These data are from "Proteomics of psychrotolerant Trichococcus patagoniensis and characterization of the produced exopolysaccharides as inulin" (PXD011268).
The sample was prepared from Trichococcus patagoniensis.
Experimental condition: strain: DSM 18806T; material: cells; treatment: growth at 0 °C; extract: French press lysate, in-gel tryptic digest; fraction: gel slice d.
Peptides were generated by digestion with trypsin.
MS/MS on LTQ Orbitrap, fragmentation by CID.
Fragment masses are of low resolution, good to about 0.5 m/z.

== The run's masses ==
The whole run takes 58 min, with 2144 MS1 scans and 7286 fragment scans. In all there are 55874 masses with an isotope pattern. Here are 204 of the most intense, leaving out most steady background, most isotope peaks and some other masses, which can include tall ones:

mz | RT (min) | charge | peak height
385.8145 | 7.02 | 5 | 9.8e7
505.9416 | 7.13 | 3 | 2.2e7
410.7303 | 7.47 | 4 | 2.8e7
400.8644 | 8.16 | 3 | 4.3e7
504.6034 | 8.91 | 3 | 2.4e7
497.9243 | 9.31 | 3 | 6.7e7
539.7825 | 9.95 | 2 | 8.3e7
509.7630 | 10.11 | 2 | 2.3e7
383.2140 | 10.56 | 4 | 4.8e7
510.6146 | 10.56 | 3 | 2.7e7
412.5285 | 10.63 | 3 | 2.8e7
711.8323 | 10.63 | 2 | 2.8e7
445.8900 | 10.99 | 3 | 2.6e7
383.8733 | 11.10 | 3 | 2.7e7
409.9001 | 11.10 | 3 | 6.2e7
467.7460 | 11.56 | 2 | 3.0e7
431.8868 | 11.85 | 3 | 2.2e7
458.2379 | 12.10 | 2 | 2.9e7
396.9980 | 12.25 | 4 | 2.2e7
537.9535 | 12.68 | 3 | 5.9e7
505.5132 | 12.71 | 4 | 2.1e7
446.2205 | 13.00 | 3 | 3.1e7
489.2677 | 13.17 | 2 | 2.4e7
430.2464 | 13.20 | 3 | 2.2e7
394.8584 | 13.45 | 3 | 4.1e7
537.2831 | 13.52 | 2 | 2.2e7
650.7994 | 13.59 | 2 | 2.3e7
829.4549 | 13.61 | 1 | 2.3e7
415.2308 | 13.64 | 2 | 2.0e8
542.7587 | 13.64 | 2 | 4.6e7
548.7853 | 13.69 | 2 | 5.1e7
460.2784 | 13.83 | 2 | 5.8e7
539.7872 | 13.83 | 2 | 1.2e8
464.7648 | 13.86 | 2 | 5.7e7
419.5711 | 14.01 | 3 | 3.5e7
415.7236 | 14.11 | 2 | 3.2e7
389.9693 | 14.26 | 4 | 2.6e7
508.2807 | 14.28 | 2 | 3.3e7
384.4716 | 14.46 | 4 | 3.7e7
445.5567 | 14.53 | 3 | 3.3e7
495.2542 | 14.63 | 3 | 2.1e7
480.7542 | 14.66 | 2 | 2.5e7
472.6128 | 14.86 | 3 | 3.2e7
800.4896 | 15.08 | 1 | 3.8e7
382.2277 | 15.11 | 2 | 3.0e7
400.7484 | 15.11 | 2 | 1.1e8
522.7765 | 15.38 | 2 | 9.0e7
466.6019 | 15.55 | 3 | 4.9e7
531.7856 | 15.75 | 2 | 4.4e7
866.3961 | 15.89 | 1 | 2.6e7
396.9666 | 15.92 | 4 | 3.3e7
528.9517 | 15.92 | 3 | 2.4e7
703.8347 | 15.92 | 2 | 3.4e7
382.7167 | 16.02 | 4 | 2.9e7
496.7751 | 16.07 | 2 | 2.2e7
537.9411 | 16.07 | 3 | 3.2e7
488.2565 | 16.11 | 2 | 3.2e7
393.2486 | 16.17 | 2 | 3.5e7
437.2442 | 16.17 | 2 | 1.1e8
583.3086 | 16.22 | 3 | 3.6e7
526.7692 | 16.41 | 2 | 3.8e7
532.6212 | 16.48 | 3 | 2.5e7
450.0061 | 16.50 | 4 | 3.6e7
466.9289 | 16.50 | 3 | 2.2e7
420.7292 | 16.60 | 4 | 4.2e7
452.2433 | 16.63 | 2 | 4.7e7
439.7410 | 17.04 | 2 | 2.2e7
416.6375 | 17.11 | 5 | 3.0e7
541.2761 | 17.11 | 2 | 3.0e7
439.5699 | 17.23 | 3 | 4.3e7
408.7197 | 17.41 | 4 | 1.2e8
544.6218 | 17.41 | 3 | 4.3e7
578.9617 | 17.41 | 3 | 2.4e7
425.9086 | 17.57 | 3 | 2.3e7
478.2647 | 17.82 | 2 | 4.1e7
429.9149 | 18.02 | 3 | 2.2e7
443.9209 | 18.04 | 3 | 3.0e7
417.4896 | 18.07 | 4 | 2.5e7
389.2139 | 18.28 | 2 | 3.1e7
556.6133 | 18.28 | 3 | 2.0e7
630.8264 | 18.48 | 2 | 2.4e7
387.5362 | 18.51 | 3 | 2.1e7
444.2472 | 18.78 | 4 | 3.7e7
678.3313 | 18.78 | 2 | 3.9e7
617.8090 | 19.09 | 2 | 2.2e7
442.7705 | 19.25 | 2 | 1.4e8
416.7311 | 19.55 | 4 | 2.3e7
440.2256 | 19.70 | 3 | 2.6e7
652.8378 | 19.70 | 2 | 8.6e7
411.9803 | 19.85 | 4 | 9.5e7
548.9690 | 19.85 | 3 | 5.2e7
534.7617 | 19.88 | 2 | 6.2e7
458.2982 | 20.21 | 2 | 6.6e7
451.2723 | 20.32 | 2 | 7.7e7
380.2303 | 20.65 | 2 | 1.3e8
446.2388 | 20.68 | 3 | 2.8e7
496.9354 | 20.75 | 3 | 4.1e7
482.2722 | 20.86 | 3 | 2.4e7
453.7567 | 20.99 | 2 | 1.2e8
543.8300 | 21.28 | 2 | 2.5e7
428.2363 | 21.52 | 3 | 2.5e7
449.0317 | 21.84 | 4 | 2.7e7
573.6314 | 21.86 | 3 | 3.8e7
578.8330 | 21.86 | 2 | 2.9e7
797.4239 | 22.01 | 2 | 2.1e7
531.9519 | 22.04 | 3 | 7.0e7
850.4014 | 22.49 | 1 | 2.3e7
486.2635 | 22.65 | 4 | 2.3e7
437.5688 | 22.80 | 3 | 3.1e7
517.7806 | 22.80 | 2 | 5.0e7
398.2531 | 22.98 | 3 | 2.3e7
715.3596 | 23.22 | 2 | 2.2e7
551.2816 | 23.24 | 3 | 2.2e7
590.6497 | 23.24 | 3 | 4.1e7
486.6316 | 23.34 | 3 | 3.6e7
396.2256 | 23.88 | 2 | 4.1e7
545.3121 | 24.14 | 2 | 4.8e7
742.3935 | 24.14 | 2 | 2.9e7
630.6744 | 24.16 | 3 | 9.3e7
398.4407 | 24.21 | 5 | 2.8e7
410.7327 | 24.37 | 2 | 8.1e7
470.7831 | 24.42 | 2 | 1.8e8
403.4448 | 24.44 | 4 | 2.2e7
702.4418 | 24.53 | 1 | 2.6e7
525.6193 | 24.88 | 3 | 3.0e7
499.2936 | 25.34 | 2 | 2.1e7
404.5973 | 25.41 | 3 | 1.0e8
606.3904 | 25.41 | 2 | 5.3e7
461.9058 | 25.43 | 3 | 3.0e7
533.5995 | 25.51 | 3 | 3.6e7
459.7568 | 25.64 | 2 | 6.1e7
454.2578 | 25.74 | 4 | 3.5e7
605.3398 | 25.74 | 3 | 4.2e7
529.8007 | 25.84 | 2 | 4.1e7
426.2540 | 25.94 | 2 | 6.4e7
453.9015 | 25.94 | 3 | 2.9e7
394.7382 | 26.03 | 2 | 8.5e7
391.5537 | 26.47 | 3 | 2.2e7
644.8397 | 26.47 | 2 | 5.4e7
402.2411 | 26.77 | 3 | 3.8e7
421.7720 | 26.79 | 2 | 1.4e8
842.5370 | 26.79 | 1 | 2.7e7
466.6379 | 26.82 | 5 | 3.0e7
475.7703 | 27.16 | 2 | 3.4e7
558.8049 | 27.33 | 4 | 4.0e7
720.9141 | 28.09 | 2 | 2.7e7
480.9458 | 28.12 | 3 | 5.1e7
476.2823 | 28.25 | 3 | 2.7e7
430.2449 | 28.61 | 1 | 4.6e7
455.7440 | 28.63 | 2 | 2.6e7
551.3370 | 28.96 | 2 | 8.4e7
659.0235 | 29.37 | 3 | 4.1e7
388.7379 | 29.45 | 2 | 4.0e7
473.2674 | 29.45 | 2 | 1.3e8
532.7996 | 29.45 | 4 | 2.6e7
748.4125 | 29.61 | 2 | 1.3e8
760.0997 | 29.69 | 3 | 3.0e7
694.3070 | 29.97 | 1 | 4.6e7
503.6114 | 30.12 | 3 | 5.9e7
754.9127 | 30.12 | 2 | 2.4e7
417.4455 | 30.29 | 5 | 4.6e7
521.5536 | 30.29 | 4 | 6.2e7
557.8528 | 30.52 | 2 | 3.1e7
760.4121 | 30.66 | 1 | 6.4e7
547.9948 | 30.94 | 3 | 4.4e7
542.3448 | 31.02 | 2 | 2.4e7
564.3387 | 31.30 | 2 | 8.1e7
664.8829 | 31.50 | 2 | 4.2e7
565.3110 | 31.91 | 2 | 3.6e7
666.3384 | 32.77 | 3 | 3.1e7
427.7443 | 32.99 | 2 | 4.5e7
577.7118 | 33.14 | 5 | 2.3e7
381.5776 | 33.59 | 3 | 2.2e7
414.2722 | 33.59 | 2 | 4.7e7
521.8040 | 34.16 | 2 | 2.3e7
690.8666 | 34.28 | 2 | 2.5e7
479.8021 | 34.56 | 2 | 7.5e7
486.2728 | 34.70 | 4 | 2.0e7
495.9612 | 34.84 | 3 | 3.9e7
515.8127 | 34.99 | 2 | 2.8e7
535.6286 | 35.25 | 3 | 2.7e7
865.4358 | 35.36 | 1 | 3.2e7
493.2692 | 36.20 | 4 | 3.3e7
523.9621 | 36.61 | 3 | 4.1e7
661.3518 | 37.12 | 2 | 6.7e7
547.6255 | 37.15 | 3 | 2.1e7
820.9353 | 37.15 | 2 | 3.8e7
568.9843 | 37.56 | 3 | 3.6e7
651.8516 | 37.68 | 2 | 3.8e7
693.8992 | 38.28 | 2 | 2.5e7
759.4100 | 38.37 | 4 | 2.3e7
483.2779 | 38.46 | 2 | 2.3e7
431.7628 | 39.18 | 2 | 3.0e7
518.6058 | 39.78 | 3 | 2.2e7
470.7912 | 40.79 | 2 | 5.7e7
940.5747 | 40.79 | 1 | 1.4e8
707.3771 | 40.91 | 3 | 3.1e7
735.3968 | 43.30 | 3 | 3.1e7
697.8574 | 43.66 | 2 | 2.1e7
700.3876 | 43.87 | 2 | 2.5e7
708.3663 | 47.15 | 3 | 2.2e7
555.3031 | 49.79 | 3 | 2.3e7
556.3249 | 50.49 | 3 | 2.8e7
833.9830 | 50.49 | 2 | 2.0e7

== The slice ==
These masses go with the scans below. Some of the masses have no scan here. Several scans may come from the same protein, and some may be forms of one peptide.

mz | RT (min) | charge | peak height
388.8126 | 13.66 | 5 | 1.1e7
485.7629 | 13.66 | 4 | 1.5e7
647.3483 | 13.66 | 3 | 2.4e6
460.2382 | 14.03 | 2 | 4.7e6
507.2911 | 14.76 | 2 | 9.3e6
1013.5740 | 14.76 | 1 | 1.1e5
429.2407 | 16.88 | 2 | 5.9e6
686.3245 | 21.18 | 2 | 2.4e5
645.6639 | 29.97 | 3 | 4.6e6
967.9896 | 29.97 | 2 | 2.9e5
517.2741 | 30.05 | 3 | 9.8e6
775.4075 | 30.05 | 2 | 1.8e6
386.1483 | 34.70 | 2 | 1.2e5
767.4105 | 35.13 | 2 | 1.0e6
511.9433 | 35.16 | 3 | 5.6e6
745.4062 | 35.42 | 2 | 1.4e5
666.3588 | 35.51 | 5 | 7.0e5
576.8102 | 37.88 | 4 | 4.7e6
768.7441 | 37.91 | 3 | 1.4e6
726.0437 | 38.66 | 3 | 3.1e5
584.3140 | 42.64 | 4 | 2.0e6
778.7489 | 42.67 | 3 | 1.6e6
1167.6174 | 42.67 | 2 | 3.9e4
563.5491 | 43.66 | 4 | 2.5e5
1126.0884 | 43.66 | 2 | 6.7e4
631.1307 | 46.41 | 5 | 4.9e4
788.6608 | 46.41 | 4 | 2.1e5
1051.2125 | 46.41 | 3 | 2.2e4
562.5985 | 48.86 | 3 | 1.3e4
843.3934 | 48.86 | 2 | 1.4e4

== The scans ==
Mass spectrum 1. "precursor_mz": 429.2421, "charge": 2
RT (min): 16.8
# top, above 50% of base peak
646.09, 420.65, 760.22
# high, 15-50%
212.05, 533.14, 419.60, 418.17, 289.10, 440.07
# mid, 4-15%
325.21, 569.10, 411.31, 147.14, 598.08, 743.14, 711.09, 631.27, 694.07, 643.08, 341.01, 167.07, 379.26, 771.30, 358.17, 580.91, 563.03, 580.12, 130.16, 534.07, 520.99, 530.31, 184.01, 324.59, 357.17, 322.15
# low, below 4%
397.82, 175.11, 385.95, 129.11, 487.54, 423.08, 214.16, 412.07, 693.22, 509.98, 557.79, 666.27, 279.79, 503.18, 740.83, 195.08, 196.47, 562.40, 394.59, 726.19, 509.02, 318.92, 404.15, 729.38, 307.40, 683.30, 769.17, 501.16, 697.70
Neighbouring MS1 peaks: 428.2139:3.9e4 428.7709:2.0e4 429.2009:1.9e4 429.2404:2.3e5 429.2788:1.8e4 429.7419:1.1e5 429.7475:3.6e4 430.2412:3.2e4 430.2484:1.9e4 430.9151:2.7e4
Interpretation: PNIDSAIK
Posterior probability: 99%
Source protein: Small ribosomal subunit protein bS20 (rpsT, A0A2T5IRE7)
Annotated peaks:
| m/z | ion |
|---|---|
| 646.09 | y6 |
| 760.22 | y7 |
| 212.05 | b2 |
| 533.14 | y5 |
| 418.17 | y4 |
| 440.07 | b4 |
| 325.21 | b3 |
| 147.14 | y1 |
| 598.08 | b6 |
| 743.14 | y7-17 |
| 711.09 | b7 |
| 694.07 | b7-17 |
| 580.12 | b6-18 |
| 534.07 | y5 isotope |
| 184.01 | a2 |
| 423.08 | b4-17 |
| 693.22 | b7-18 |
| 509.98 | b5-17 |
| 195.08 | b2-17 |
| 509.02 | b5-18 |

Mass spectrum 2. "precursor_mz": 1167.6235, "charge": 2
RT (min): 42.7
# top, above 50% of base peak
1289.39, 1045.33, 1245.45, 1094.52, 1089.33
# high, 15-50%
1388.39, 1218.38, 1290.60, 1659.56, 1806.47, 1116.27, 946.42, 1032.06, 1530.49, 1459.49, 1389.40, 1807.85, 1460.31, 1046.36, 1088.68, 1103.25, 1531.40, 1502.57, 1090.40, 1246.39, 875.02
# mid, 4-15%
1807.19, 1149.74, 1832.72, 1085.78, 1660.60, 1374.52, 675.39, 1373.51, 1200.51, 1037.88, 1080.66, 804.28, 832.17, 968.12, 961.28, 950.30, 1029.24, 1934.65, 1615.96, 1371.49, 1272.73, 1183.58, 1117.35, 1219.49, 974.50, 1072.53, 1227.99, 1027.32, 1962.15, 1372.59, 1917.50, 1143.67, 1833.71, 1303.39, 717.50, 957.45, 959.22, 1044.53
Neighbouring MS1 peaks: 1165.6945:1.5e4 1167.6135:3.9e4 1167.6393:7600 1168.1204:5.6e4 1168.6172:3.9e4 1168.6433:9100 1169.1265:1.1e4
Interpretation: SAIKKFEAAVAEGAENSEELLK
Posterior probability: 99%
Source protein: Small ribosomal subunit protein bS20 (rpsT, A0A2T5IRE7)
Annotated peaks:
| m/z | ion |
|---|---|
| 1289.39 | y12 |
| 1045.33 | b10 |
| 1245.45 | b12 |
| 1094.52 | b21^2+ |
| 1089.33 | y10 |
| 1388.39 | y13 |
| 1218.38 | y11 |
| 1659.56 | y16 |
| 1806.47 | y17 |
| 1116.27 | b11 |
| 946.42 | b9 |
| 1032.06 | y19^2+ |
| 1530.49 | y15 |
| 1459.49 | y14 |
| 1389.40 | y13 isotope |
| 1460.31 | y14 isotope |
| 1046.36 | b10 isotope |
| 1088.68 | y20^2+ |
| 1531.40 | y15 isotope |
| 1502.57 | b15 |
| 1090.40 | y10 isotope |
| 1246.39 | b12 isotope |
| 1832.72 | b18 |
| 1660.60 | y16 isotope |
| 1374.52 | b14 isotope |
| 1373.51 | b14 |
| 1037.88 | b20^2+ |
| 804.28 | b7 |
| 832.17 | y7 |
| 961.28 | y8 |
| 1934.65 | y18 |
| 1371.49 | y13-17 |
| 1117.35 | b11 isotope |
| 1219.49 | y11 isotope |
| 1027.32 | b10-18 |
| 1372.59 | y13-17 isotope |
| 1833.71 | b18 isotope |

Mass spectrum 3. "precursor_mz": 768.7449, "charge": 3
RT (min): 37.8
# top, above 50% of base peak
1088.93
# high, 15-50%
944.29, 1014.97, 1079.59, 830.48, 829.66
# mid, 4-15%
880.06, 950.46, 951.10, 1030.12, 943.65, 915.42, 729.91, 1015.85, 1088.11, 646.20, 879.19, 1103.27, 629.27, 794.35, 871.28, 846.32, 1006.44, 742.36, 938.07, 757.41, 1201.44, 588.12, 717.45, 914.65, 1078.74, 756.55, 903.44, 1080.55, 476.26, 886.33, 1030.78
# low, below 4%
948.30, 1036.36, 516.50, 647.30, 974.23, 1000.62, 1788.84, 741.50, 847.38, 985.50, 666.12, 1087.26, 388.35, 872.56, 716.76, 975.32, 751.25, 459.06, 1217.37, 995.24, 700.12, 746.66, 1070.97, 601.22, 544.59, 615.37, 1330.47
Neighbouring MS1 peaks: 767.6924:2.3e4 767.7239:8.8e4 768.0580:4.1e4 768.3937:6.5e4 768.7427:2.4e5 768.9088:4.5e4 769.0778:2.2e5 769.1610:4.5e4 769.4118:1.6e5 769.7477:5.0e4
Interpretation: KFEAAVAEGAENSEELLKAAVK
Posterior probability: 99%
Source protein: Small ribosomal subunit protein bS20 (rpsT, A0A2T5IRE7)
Annotated peaks:
| m/z | ion |
|---|---|
| 1088.93 | y21^2+ |
| 1014.97 | y20^2+ |
| 1079.59 | b21^2+ or y21-18^2+ |
| 1030.12 | b20^2+ |
| 915.42 | y18^2+ |
| 729.91 | y14^2+ |
| 646.20 | b6 |
| 879.19 | y17^2+ |
| 1103.27 | b11 |
| 629.27 | y6 |
| 794.35 | y15^2+ |
| 871.28 | y8 |
| 846.32 | b8 |
| 742.36 | y7 |
| 1201.44 | y11 |
| 903.44 | b9 |
| 647.30 | b6 isotope |
| 974.23 | b10 |
| 1788.84 | b17 |
| 847.38 | b8 isotope |
| 985.50 | b19-18^2+ |
| 459.06 | b4-17 |
| 1217.37 | b12 |
| 601.22 | y11^2+ |
| 1330.47 | y12 |

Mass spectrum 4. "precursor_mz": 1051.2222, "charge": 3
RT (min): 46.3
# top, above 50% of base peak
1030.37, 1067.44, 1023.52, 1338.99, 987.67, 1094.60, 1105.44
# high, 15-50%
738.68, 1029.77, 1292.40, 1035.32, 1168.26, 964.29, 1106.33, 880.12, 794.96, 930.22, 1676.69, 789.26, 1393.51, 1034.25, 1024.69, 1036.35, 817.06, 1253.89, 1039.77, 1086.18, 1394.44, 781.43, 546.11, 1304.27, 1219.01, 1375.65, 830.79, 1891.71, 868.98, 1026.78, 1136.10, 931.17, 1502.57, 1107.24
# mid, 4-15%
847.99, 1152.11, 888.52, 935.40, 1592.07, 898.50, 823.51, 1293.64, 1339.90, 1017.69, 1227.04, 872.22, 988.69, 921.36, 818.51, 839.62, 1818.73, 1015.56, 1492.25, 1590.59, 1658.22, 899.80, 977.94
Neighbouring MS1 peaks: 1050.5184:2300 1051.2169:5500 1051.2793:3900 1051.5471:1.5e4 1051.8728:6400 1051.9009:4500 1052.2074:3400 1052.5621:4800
Interpretation: LAGIEM(+15.99)NRKM(+15.99)LADLAVTDAAAFTAVAEQAK
Posterior probability: 99%
Source protein: Large ribosomal subunit protein bL20 (rplT, A0A2T5IQY7)
Annotated peaks:
| m/z | ion |
|---|---|
| 1023.52 | b19^2+ |
| 1338.99 | b26^2+ |
| 987.67 | b18^2+ |
| 1094.60 | b21^2+ |
| 738.68 | b13^2+ |
| 1292.40 | y13 |
| 1035.32 | y10 |
| 1168.26 | b22^2+ |
| 964.29 | y9 |
| 880.12 | b16^2+ |
| 794.96 | b14^2+ |
| 930.22 | b17^2+ |
| 1676.69 | y17 |
| 1393.51 | y14 |
| 1036.35 | y10 isotope |
| 1253.89 | b24^2+ |
| 1394.44 | y14 isotope |
| 546.11 | y5 |
| 1219.01 | b23^2+ |
| 921.36 | b17-18^2+ |

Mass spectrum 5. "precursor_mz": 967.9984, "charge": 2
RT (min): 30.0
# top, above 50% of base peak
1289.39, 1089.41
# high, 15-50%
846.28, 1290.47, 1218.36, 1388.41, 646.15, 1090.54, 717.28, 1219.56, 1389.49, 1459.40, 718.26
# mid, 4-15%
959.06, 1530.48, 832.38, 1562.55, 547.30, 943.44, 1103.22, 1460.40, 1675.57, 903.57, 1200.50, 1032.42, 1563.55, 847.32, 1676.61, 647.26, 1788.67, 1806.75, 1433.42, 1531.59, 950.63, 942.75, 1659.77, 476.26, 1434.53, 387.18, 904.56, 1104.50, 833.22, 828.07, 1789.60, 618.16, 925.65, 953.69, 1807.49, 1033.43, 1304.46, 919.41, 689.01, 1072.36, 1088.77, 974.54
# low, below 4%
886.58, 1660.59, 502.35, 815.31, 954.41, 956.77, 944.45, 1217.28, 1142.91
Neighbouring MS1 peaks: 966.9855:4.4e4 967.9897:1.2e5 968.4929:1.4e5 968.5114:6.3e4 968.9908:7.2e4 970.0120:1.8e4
Compared with scan 3, this peptide measures about 369.23 Da lighter. The peaks in common include scan 3's b6, b8, b10, b11 and b12. Shifted by that mass: that scan's y8 to 502.35 (y4 here), y11 to 832.38 (y7 here).
Interpretation: KFEAAVAEGAENSEELLK
Posterior probability: 99%
Source protein: Small ribosomal subunit protein bS20 (rpsT, A0A2T5IRE7)
Annotated peaks:
| m/z | ion |
|---|---|
| 1289.39 | y12 |
| 1089.41 | y10 |
| 846.28 | b8 |
| 1290.47 | y12 isotope |
| 1218.36 | y11 |
| 1388.41 | y13 |
| 646.15 | b6 |
| 1090.54 | y10 isotope |
| 717.28 | b7 |
| 1389.49 | y13 isotope |
| 1459.40 | y14 |
| 959.06 | prec-18^2+ |
| 1530.48 | y15 |
| 832.38 | y7 |
| 1562.55 | b15 |
| 547.30 | b5 |
| 943.44 | y8-18 |
| 1103.22 | b11 |
| 1460.40 | y14 isotope |
| 1675.57 | b16 |
| 903.57 | b9 or y17^2+ |
| 1200.50 | b12-17 or y11-18 |
| 1032.42 | y9 |
| 1563.55 | b15 isotope |
| 847.32 | b8 isotope |
| 1676.61 | b16 isotope |
| 647.26 | b6 isotope |
| 1806.75 | y17 |
| 1433.42 | b14 |
| 1531.59 | y15 isotope |
| 1659.77 | y16 |
| 476.26 | b4 |
| 1434.53 | b14 isotope |
| 387.18 | b3-18 |
| 833.22 | y7 isotope |
| 618.16 | a6 |
| 1033.43 | y9 isotope |
| 1304.46 | b13 |
| 1072.36 | y10-17 |
| 974.54 | b10 |
| 1660.59 | y16 isotope |
| 502.35 | y4 |
| 815.31 | y7-17 |
| 1217.28 | b12 |

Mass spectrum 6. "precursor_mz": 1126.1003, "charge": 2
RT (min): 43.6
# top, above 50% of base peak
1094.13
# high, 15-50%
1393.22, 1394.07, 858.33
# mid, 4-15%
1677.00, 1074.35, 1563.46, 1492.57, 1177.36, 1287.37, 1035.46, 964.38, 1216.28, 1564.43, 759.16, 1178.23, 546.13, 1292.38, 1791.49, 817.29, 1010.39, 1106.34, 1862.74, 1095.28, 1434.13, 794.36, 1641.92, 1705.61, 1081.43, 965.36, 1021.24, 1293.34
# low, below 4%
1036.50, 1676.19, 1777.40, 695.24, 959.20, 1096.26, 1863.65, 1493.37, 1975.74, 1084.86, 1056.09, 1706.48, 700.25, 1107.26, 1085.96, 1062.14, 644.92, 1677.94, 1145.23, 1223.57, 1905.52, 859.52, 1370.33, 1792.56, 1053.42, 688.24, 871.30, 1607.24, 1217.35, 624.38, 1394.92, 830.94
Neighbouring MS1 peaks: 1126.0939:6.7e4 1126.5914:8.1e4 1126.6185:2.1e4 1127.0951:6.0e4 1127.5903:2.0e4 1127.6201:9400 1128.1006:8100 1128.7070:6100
Against scan 4, the neutral mass is about 900.46 Da lighter. Recurring here: scan 4's y5, y9, y10, y13, y14 and y17.
Interpretation: KM(+15.99)LADLAVTDAAAFTAVAEQAK
Posterior probability: 99%
Source protein: Large ribosomal subunit protein bL20 (rplT, A0A2T5IQY7)
Annotated peaks:
| m/z | ion |
|---|---|
| 1393.22 | y14 |
| 1394.07 | y14 isotope |
| 858.33 | b8 |
| 1677.00 | y17 |
| 1074.35 | b10 |
| 1563.46 | y16 |
| 1492.57 | y15 |
| 1177.36 | y12 |
| 1287.37 | b13 |
| 1035.46 | y10 |
| 964.38 | y9 |
| 1216.28 | b12 |
| 1564.43 | y16 isotope |
| 759.16 | b7 |
| 1178.23 | y12 isotope |
| 546.13 | y5 |
| 1292.38 | y13 |
| 817.29 | y8 |
| 1106.34 | y11 |
| 1862.74 | y19 |
| 1705.61 | b17 |
| 965.36 | y9 isotope |
| 1293.34 | y13 isotope |
| 1036.50 | y10 isotope |
| 959.20 | b9 |
| 1863.65 | y19 isotope |
| 1975.74 | y20 |
| 1706.48 | b17 isotope |
| 1107.26 | y11 isotope |
| 1677.94 | y17 isotope |
| 1145.23 | b11 |
| 859.52 | b8 isotope |
| 688.24 | b6 |
| 1217.35 | b12 isotope |

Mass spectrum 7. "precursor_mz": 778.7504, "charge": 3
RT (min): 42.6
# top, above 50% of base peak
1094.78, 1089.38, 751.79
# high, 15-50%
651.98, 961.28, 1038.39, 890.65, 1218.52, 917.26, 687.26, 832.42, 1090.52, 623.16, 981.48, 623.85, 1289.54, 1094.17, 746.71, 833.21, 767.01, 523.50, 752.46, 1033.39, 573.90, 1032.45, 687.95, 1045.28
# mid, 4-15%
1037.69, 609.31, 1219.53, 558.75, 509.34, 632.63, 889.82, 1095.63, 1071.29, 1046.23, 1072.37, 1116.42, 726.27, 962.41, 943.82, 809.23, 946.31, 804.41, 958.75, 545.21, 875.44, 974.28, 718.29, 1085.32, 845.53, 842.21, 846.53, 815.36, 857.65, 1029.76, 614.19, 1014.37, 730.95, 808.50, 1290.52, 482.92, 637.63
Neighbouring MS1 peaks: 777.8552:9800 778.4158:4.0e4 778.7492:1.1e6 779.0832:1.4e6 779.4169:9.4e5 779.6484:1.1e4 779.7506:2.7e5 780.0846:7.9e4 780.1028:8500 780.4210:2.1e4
The same neutral mass as scan 2, in a different charge state and at about the same time. Shared peaks include that scan's b7, b21^2+, y7, y8, y10, y11 and y12.
Interpretation: SAIKKFEAAVAEGAENSEELLK
Posterior probability: 99%
Source protein: Small ribosomal subunit protein bS20 (rpsT, A0A2T5IRE7)
Annotated peaks:
| m/z | ion |
|---|---|
| 1094.78 | b21^2+ |
| 1089.38 | y10 |
| 751.79 | b15^2+ |
| 651.98 | b13^2+ |
| 961.28 | y8 |
| 1038.39 | b20^2+ |
| 1218.52 | y11 |
| 687.26 | b14^2+ |
| 832.42 | y7 |
| 1090.52 | y10 isotope |
| 981.48 | b19^2+ |
| 1289.54 | y12 |
| 523.50 | b10^2+ |
| 1032.45 | y9 |
| 1219.53 | y11 isotope |
| 558.75 | b11^2+ |
| 962.41 | y8 isotope |
| 804.41 | b7 |
| 545.21 | y10^2+ |
| 875.44 | b8 |
| 718.29 | y6 |
| 815.36 | y7-17 |
| 1014.37 | y9-18 |
| 1290.52 | y12 isotope |

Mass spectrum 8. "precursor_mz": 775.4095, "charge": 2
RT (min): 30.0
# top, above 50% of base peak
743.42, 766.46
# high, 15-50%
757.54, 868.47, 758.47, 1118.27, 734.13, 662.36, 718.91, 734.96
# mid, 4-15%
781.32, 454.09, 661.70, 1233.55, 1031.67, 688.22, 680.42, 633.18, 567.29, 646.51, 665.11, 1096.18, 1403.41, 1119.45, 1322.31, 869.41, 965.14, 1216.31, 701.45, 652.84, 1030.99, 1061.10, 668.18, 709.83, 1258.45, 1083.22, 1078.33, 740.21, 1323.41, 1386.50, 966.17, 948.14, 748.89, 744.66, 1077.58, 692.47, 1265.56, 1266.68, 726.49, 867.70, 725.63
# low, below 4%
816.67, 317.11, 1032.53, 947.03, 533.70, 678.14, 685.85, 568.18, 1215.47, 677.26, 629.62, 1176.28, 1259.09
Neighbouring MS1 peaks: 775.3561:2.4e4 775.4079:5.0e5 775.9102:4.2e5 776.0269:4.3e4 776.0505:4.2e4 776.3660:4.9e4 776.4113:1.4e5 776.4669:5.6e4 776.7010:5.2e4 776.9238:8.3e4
Interpretation: INGM(+15.99)SYSTLIHGLK
Posterior probability: 99%
Source protein: Large ribosomal subunit protein bL20 (rplT, A0A2T5IQY7)
Annotated peaks:
| m/z | ion |
|---|---|
| 766.46 | prec-18^2+ |
| 868.47 | y8 |
| 1118.27 | y10 |
| 662.36 | y6-18 |
| 718.91 | y13^2+ |
| 781.32 | y7 |
| 454.09 | y4 |
| 661.70 | y12^2+ |
| 1233.55 | b11 |
| 1031.67 | y9 |
| 680.42 | y6 |
| 633.18 | y11^2+ |
| 567.29 | y5 |
| 665.11 | b6-17 |
| 1096.18 | b10 |
| 1403.41 | b13 |
| 1119.45 | y10 isotope |
| 869.41 | y8 isotope |
| 965.14 | b9-18 |
| 1216.31 | b11-17 |
| 1078.33 | b10-18 |
| 1386.50 | b13-17 |
| 1265.56 | y11 |
| 1266.68 | y11 isotope |
| 317.11 | y3 |
| 1032.53 | y9 isotope |
| 568.18 | y5 isotope |
| 1215.47 | b11-18 |

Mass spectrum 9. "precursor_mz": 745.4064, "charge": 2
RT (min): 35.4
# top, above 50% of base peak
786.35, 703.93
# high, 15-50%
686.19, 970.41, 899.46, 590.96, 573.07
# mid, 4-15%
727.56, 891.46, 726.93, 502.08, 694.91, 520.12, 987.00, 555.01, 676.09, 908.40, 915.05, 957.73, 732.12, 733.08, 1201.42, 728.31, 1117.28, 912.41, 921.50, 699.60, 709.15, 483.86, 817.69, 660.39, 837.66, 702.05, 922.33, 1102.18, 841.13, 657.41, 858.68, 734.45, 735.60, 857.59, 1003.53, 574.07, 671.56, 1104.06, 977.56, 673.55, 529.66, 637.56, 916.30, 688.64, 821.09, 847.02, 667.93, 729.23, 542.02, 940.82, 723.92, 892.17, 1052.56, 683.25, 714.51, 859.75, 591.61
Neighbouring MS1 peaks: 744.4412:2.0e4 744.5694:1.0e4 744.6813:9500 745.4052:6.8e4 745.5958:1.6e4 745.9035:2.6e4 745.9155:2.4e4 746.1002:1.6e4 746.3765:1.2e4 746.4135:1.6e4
Interpretation: GITTFALPETAVNR
Posterior probability: 99%
Source protein: DeoR family transcriptional regulator (C8U37_11530, A0A2T5IGK1)
Annotated peaks:
| m/z | ion |
|---|---|
| 786.35 | y7 |
| 703.93 | b7 |
| 686.19 | b7-18 |
| 970.41 | y9 |
| 899.46 | y8 |
| 590.96 | b6 |
| 573.07 | b6-18 |
| 502.08 | b5-18 |
| 520.12 | b5 |
| 1201.42 | b12 |
| 1117.28 | y10 |
| 912.41 | b9-18 |
| 574.07 | b6-18 isotope |

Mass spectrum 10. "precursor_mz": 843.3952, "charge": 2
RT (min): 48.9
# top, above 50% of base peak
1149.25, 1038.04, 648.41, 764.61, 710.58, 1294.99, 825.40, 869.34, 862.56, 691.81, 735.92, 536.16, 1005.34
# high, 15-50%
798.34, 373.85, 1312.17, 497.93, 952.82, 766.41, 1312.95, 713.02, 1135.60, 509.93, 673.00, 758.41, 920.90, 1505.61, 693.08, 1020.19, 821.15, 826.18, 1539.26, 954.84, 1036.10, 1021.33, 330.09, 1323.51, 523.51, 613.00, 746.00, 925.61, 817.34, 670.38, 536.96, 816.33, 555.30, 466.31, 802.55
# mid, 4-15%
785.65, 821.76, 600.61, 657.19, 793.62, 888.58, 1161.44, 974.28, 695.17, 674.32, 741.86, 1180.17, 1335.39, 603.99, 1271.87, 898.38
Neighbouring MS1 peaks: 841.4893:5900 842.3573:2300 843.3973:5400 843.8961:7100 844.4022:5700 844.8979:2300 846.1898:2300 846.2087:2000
Interpretation: MELYLDC(+57.02)LPC(+57.02)MLK
Posterior probability: 99%
Source protein: Damage-control phosphatase ARMT1-like metal-binding domain-containing protein (C8U37_10849, A0A2T5IKY0)
Annotated peaks:
| m/z | ion |
|---|---|
| 1149.25 | y9 |
| 1038.04 | b8 |
| 373.85 | b3 |
| 1312.17 | y10 |
| 713.02 | y11^2+ |
| 1020.19 | b8-18 |
| 1539.26 | b12 |
| 1036.10 | y8 |

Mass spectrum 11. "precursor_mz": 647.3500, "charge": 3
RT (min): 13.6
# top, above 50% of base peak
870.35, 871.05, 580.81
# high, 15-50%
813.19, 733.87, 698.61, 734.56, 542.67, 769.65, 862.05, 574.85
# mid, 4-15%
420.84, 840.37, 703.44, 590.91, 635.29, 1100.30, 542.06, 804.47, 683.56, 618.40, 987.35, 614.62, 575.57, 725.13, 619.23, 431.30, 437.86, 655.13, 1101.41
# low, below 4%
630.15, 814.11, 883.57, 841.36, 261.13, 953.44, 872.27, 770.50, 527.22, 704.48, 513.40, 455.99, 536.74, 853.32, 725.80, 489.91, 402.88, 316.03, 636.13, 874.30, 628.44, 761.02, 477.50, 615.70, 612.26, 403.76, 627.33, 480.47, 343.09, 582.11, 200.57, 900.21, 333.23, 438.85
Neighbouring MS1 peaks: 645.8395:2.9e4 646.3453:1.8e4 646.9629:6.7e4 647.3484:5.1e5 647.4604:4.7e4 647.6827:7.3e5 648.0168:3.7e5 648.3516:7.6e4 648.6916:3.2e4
Interpretation: SIDSAASKNLIHQNKASR
Posterior probability: 99%
Source protein: Small ribosomal subunit protein bS20 (rpsT, A0A2T5IRE7)
Annotated peaks:
| m/z | ion |
|---|---|
| 870.35 | y16^2+ |
| 580.81 | y16^3+ |
| 813.19 | y15^2+ |
| 733.87 | y13^2+ |
| 698.61 | y12^2+ |
| 542.67 | y15^3+ or b11-17^2+ |
| 769.65 | y14^2+ |
| 420.84 | y7^2+ |
| 840.37 | y7 |
| 703.44 | y6 |
| 590.91 | y10^2+ |
| 1100.30 | b11 |
| 987.35 | b10 |
| 1101.41 | b11 isotope |
| 883.57 | b17^2+ |
| 841.36 | y7 isotope |
| 953.44 | y8 |
| 527.22 | b6-18 |
| 704.48 | y6 isotope |
| 874.30 | b9 |
| 333.23 | y3 |

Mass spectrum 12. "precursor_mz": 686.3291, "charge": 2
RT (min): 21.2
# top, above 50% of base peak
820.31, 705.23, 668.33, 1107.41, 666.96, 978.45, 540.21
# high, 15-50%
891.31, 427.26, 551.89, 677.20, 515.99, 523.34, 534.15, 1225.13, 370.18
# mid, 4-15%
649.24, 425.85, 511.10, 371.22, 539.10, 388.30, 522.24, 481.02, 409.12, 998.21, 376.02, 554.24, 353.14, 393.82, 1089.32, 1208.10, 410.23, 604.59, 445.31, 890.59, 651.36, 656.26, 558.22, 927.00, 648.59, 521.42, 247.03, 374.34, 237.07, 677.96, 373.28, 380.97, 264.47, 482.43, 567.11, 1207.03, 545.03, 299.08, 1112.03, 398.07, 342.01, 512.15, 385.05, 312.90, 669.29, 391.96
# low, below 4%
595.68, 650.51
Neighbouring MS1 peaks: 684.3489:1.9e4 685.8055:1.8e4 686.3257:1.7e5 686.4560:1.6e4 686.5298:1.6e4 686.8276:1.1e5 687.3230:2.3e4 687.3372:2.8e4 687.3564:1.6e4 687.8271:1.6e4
Interpretation: YTESADPYANIK
Posterior probability: 99%
Source protein: Damage-control phosphatase ARMT1-like metal-binding domain-containing protein (C8U37_10849, A0A2T5IKY0)
Annotated peaks:
| m/z | ion |
|---|---|
| 820.31 | y7 |
| 705.23 | y6 |
| 1107.41 | y10 |
| 666.96 | b6 |
| 978.45 | y9 |
| 891.31 | y8 |
| 677.20 | prec-18^2+ |
| 534.15 | b5-18 |
| 481.02 | b4 |
| 998.21 | b9 |
| 376.02 | b3-18 |
| 554.24 | y10^2+ |
| 353.14 | y6^2+ |
| 1089.32 | y10-18 |
| 247.03 | b2-18 |
| 237.07 | a2 |

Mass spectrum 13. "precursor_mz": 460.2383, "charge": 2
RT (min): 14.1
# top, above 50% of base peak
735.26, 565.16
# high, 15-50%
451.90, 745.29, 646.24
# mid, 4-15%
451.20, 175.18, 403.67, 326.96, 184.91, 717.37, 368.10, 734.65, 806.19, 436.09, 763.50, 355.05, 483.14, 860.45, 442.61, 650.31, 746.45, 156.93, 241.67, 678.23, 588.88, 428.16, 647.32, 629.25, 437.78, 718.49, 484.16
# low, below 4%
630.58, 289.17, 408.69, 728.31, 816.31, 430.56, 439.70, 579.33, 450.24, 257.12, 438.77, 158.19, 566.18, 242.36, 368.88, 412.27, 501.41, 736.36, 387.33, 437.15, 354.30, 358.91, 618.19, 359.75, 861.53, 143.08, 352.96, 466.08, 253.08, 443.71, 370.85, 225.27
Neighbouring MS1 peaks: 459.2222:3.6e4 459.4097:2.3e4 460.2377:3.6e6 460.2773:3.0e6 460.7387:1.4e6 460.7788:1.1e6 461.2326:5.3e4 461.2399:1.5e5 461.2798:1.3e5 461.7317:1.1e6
Interpretation: LAGIEM(+15.99)NR
Posterior probability: 99%
Source protein: Large ribosomal subunit protein bL20 (rplT, A0A2T5IQY7)
Annotated peaks:
| m/z | ion |
|---|---|
| 735.26 | y6 |
| 565.16 | y4 |
| 745.29 | b7 |
| 451.20 | prec-18^2+ |
| 175.18 | y1 |
| 403.67 | y7^2+ |
| 184.91 | b2 |
| 717.37 | a7 or y6-18 |
| 368.10 | y6^2+ |
| 806.19 | y7 |
| 436.09 | y3 |
| 355.05 | b4 |
| 746.45 | b7 isotope |
| 678.23 | y5 |
| 289.17 | y2 |
| 728.31 | b7-17 |
| 566.18 | y4 isotope |
| 736.36 | y6 isotope |
| 437.15 | y3 isotope |

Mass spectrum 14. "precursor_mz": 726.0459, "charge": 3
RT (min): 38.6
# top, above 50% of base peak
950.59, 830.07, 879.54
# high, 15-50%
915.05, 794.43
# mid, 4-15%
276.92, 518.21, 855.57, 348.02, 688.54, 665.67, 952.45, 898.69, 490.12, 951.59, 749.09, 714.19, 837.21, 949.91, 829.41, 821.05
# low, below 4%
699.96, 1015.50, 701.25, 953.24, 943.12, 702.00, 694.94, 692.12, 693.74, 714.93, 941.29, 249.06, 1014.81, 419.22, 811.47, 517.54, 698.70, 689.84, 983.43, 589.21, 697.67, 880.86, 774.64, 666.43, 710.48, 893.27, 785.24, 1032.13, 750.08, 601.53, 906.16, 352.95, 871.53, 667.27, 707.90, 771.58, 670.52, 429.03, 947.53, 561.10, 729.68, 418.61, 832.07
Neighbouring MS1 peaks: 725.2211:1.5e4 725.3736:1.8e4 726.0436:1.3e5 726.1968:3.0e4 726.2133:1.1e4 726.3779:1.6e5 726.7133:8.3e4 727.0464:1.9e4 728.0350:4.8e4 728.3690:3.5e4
Relative to scan 3, this peptide measures about 128.10 Da lighter. Shared peaks include that scan's y15^2+, y17^2+ and y18^2+. Moved by the same mass, divided by the ion's charge: scan 3's b6 to 518.21 (b5 here), y20^2+ to 950.59 (y19^2+ here).
Interpretation: FEAAVAEGAENSEELLKAAVK
Posterior probability: 99%
Source protein: Small ribosomal subunit protein bS20 (rpsT, A0A2T5IRE7)
Annotated peaks:
| m/z | ion |
|---|---|
| 950.59 | y19^2+ |
| 830.07 | y16^2+ |
| 879.54 | y17^2+ |
| 915.05 | y18^2+ |
| 794.43 | y15^2+ |
| 276.92 | b2 |
| 518.21 | b5 |
| 348.02 | b3 |
| 249.06 | a2 |
| 419.22 | b4 |
| 983.43 | y9-17 |
| 589.21 | b6 |

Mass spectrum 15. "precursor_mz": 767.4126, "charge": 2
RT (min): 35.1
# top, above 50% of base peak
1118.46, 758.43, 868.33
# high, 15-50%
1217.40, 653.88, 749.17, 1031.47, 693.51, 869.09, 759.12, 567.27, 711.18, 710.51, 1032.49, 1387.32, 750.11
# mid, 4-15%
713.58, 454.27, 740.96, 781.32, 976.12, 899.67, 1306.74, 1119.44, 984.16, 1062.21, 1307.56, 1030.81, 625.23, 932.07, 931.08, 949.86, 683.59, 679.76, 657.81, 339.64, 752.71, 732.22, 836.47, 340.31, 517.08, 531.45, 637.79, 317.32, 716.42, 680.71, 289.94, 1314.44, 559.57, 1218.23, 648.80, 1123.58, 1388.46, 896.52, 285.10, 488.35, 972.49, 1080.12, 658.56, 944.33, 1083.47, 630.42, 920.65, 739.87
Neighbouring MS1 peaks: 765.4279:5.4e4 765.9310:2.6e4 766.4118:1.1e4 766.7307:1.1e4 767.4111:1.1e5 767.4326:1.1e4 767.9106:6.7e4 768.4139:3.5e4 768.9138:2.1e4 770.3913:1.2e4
Against scan 8, this peptide measures about 15.99 Da lighter. Shared peaks include that scan's y4, y5, y7, y8, y9 and y10. Shifted by that mass, divided by the ion's charge: scan 8's b11 to 1217.40, y11^2+ to 625.23, y12^2+ to 653.88, y13^2+ to 711.18.
Interpretation: INGMSYSTLIHGLK
Posterior probability: 99%
Source protein: Large ribosomal subunit protein bL20 (rplT, A0A2T5IQY7)
Annotated peaks:
| m/z | ion |
|---|---|
| 1118.46 | y10 |
| 758.43 | prec-18^2+ |
| 868.33 | y8 |
| 1217.40 | b11 |
| 653.88 | y12^2+ |
| 1031.47 | y9 |
| 567.27 | y5 |
| 711.18 | y13^2+ |
| 1032.49 | y9 isotope |
| 454.27 | y4 |
| 781.32 | y7 |
| 1119.44 | y10 isotope |
| 625.23 | y11^2+ |
| 637.79 | b12^2+ |
| 559.57 | y10^2+ |
| 1218.23 | b11 isotope |
| 285.10 | b3 |

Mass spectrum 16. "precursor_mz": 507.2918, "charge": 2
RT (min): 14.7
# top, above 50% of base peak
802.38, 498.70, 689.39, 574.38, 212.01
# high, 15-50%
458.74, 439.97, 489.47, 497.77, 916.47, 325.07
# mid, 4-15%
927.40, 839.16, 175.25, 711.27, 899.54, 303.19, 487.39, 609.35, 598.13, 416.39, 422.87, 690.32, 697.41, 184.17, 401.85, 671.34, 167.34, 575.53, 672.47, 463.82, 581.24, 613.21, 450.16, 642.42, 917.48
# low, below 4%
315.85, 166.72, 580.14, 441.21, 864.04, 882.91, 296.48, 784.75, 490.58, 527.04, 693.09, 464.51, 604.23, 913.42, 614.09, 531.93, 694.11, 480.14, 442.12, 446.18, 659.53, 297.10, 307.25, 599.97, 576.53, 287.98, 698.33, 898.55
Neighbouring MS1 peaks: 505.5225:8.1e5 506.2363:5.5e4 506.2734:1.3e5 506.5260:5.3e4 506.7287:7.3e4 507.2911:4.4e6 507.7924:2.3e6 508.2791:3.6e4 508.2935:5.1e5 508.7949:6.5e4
Against scan 1, this peptide measures about 156.10 Da heavier. Recurring here: that scan's b2, b3, b4, b6 and b7. Moved by the same mass: that scan's y1 to 303.19 (y2 here), y4 to 574.38 (y5 here), y5 to 689.39 (y6 here), y6 to 802.38 (y7 here), y7 to 916.47 (y8 here).
Interpretation: PNIDSAIKR
Posterior probability: 99%
Source protein: Small ribosomal subunit protein bS20 (rpsT, A0A2T5IRE7)
Annotated peaks:
| m/z | ion |
|---|---|
| 802.38 | y7 |
| 498.70 | prec-18^2+ |
| 689.39 | y6 |
| 574.38 | y5 |
| 212.01 | b2 |
| 458.74 | y8^2+ |
| 439.97 | b4 |
| 916.47 | y8 |
| 325.07 | b3 |
| 839.16 | b8 |
| 175.25 | y1 |
| 711.27 | b7 |
| 899.54 | y8-17 |
| 303.19 | y2 |
| 487.39 | y4 |
| 598.13 | b6 |
| 416.39 | y3 |
| 690.32 | y6 isotope |
| 184.17 | a2 |
| 671.34 | y6-18 |
| 575.53 | y5 isotope |
| 581.24 | b6-17 |
| 917.48 | y8 isotope |
| 580.14 | b6-18 |
| 527.04 | b5 |
| 297.10 | a3 |
| 307.25 | b3-18 |

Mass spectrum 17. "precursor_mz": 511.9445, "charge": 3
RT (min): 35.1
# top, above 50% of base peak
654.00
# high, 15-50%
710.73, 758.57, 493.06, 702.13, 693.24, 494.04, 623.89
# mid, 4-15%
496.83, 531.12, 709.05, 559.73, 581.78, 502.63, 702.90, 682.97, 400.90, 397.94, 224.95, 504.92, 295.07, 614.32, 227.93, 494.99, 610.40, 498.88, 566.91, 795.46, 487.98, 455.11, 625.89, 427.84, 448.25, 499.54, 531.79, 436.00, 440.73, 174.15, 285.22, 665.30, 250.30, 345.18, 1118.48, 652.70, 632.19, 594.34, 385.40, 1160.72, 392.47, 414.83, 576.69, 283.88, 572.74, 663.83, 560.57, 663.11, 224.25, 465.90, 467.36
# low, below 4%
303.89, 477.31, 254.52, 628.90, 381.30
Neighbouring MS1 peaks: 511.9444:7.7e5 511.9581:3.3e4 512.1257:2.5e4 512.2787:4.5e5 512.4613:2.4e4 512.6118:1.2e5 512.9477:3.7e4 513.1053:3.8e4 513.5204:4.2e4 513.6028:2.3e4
Same neutral mass as scan 15, at another charge and at about the same time. Recurring here: scan 15's b3, y10, y10^2+, y12^2+ and y13^2+.
Interpretation: INGMSYSTLIHGLK
Posterior probability: 90%
Source protein: Large ribosomal subunit protein bL20 (rplT, A0A2T5IQY7)
Annotated peaks:
| m/z | ion |
|---|---|
| 654.00 | y12^2+ |
| 710.73 | y13^2+ |
| 702.13 | y13-18^2+ |
| 559.73 | y10^2+ |
| 427.84 | b8^2+ |
| 285.22 | b3 |
| 1118.48 | y10 |

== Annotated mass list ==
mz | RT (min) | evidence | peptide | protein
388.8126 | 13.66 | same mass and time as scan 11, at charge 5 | SIDSAASKNLIHQNKASR | rpsT
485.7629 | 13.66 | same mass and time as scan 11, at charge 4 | SIDSAASKNLIHQNKASR | rpsT
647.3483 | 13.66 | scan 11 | SIDSAASKNLIHQNKASR | rpsT
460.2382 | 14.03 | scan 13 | LAGIEM(+15.99)NR | rplT
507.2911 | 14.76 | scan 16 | PNIDSAIKR | rpsT
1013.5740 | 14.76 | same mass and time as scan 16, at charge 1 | PNIDSAIKR | rpsT
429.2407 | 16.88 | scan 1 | PNIDSAIK | rpsT
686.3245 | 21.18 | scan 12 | YTESADPYANIK | Damage-control phosphatase ARMT1-like metal-binding domain-containing protein (A0A2T5IKY0)
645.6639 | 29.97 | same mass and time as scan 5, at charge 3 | KFEAAVAEGAENSEELLK | rpsT
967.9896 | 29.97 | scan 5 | KFEAAVAEGAENSEELLK | rpsT
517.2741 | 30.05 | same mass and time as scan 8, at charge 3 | INGM(+15.99)SYSTLIHGLK | rplT
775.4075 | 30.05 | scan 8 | INGM(+15.99)SYSTLIHGLK | rplT
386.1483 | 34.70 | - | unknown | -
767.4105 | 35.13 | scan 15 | INGMSYSTLIHGLK | rplT
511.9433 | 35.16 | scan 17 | INGMSYSTLIHGLK | rplT
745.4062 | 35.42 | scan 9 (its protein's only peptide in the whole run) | GITTFALPETAVNR | DeoR family transcriptional regulator (A0A2T5IGK1) (rests on one peptide)
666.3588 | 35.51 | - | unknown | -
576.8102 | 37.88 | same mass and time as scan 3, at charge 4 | KFEAAVAEGAENSEELLKAAVK | rpsT
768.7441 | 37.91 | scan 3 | KFEAAVAEGAENSEELLKAAVK | rpsT
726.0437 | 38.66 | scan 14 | FEAAVAEGAENSEELLKAAVK | rpsT
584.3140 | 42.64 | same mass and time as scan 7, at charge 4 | SAIKKFEAAVAEGAENSEELLK | rpsT
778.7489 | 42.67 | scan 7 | SAIKKFEAAVAEGAENSEELLK | rpsT
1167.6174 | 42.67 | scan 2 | SAIKKFEAAVAEGAENSEELLK | rpsT
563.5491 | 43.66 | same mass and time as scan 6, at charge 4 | KM(+15.99)LADLAVTDAAAFTAVAEQAK | rplT
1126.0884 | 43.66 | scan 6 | KM(+15.99)LADLAVTDAAAFTAVAEQAK | rplT
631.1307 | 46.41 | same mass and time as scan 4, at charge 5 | LAGIEM(+15.99)NRKM(+15.99)LADLAVTDAAAFTAVAEQAK | rplT
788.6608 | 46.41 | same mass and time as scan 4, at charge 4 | LAGIEM(+15.99)NRKM(+15.99)LADLAVTDAAAFTAVAEQAK | rplT
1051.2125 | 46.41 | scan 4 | LAGIEM(+15.99)NRKM(+15.99)LADLAVTDAAAFTAVAEQAK | rplT
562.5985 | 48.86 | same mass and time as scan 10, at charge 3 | MELYLDC(+57.02)LPC(+57.02)MLK | Damage-control phosphatase ARMT1-like metal-binding domain-containing protein (A0A2T5IKY0)
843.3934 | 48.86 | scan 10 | MELYLDC(+57.02)LPC(+57.02)MLK | Damage-control phosphatase ARMT1-like metal-binding domain-containing protein (A0A2T5IKY0)

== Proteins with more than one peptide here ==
- Scans 1, 2, 3, 5, 7, 11, 14 and 16: 7 peptides of Small ribosomal subunit protein bS20 (rpsT, A0A2T5IRE7). These scans cover residues 2-10 and 30-73 of its 84 residues.
- Scans 4, 6, 8, 13, 15 and 17: 4 peptides of Large ribosomal subunit protein bL20 (rplT, A0A2T5IQY7). These scans cover residues 71-114 of its 119 residues.
- Scans 10 and 12: 2 peptides of Damage-control phosphatase ARMT1-like metal-binding domain-containing protein (C8U37_10849, A0A2T5IKY0). These scans cover residues 1-13 and 63-74 of its 289 residues.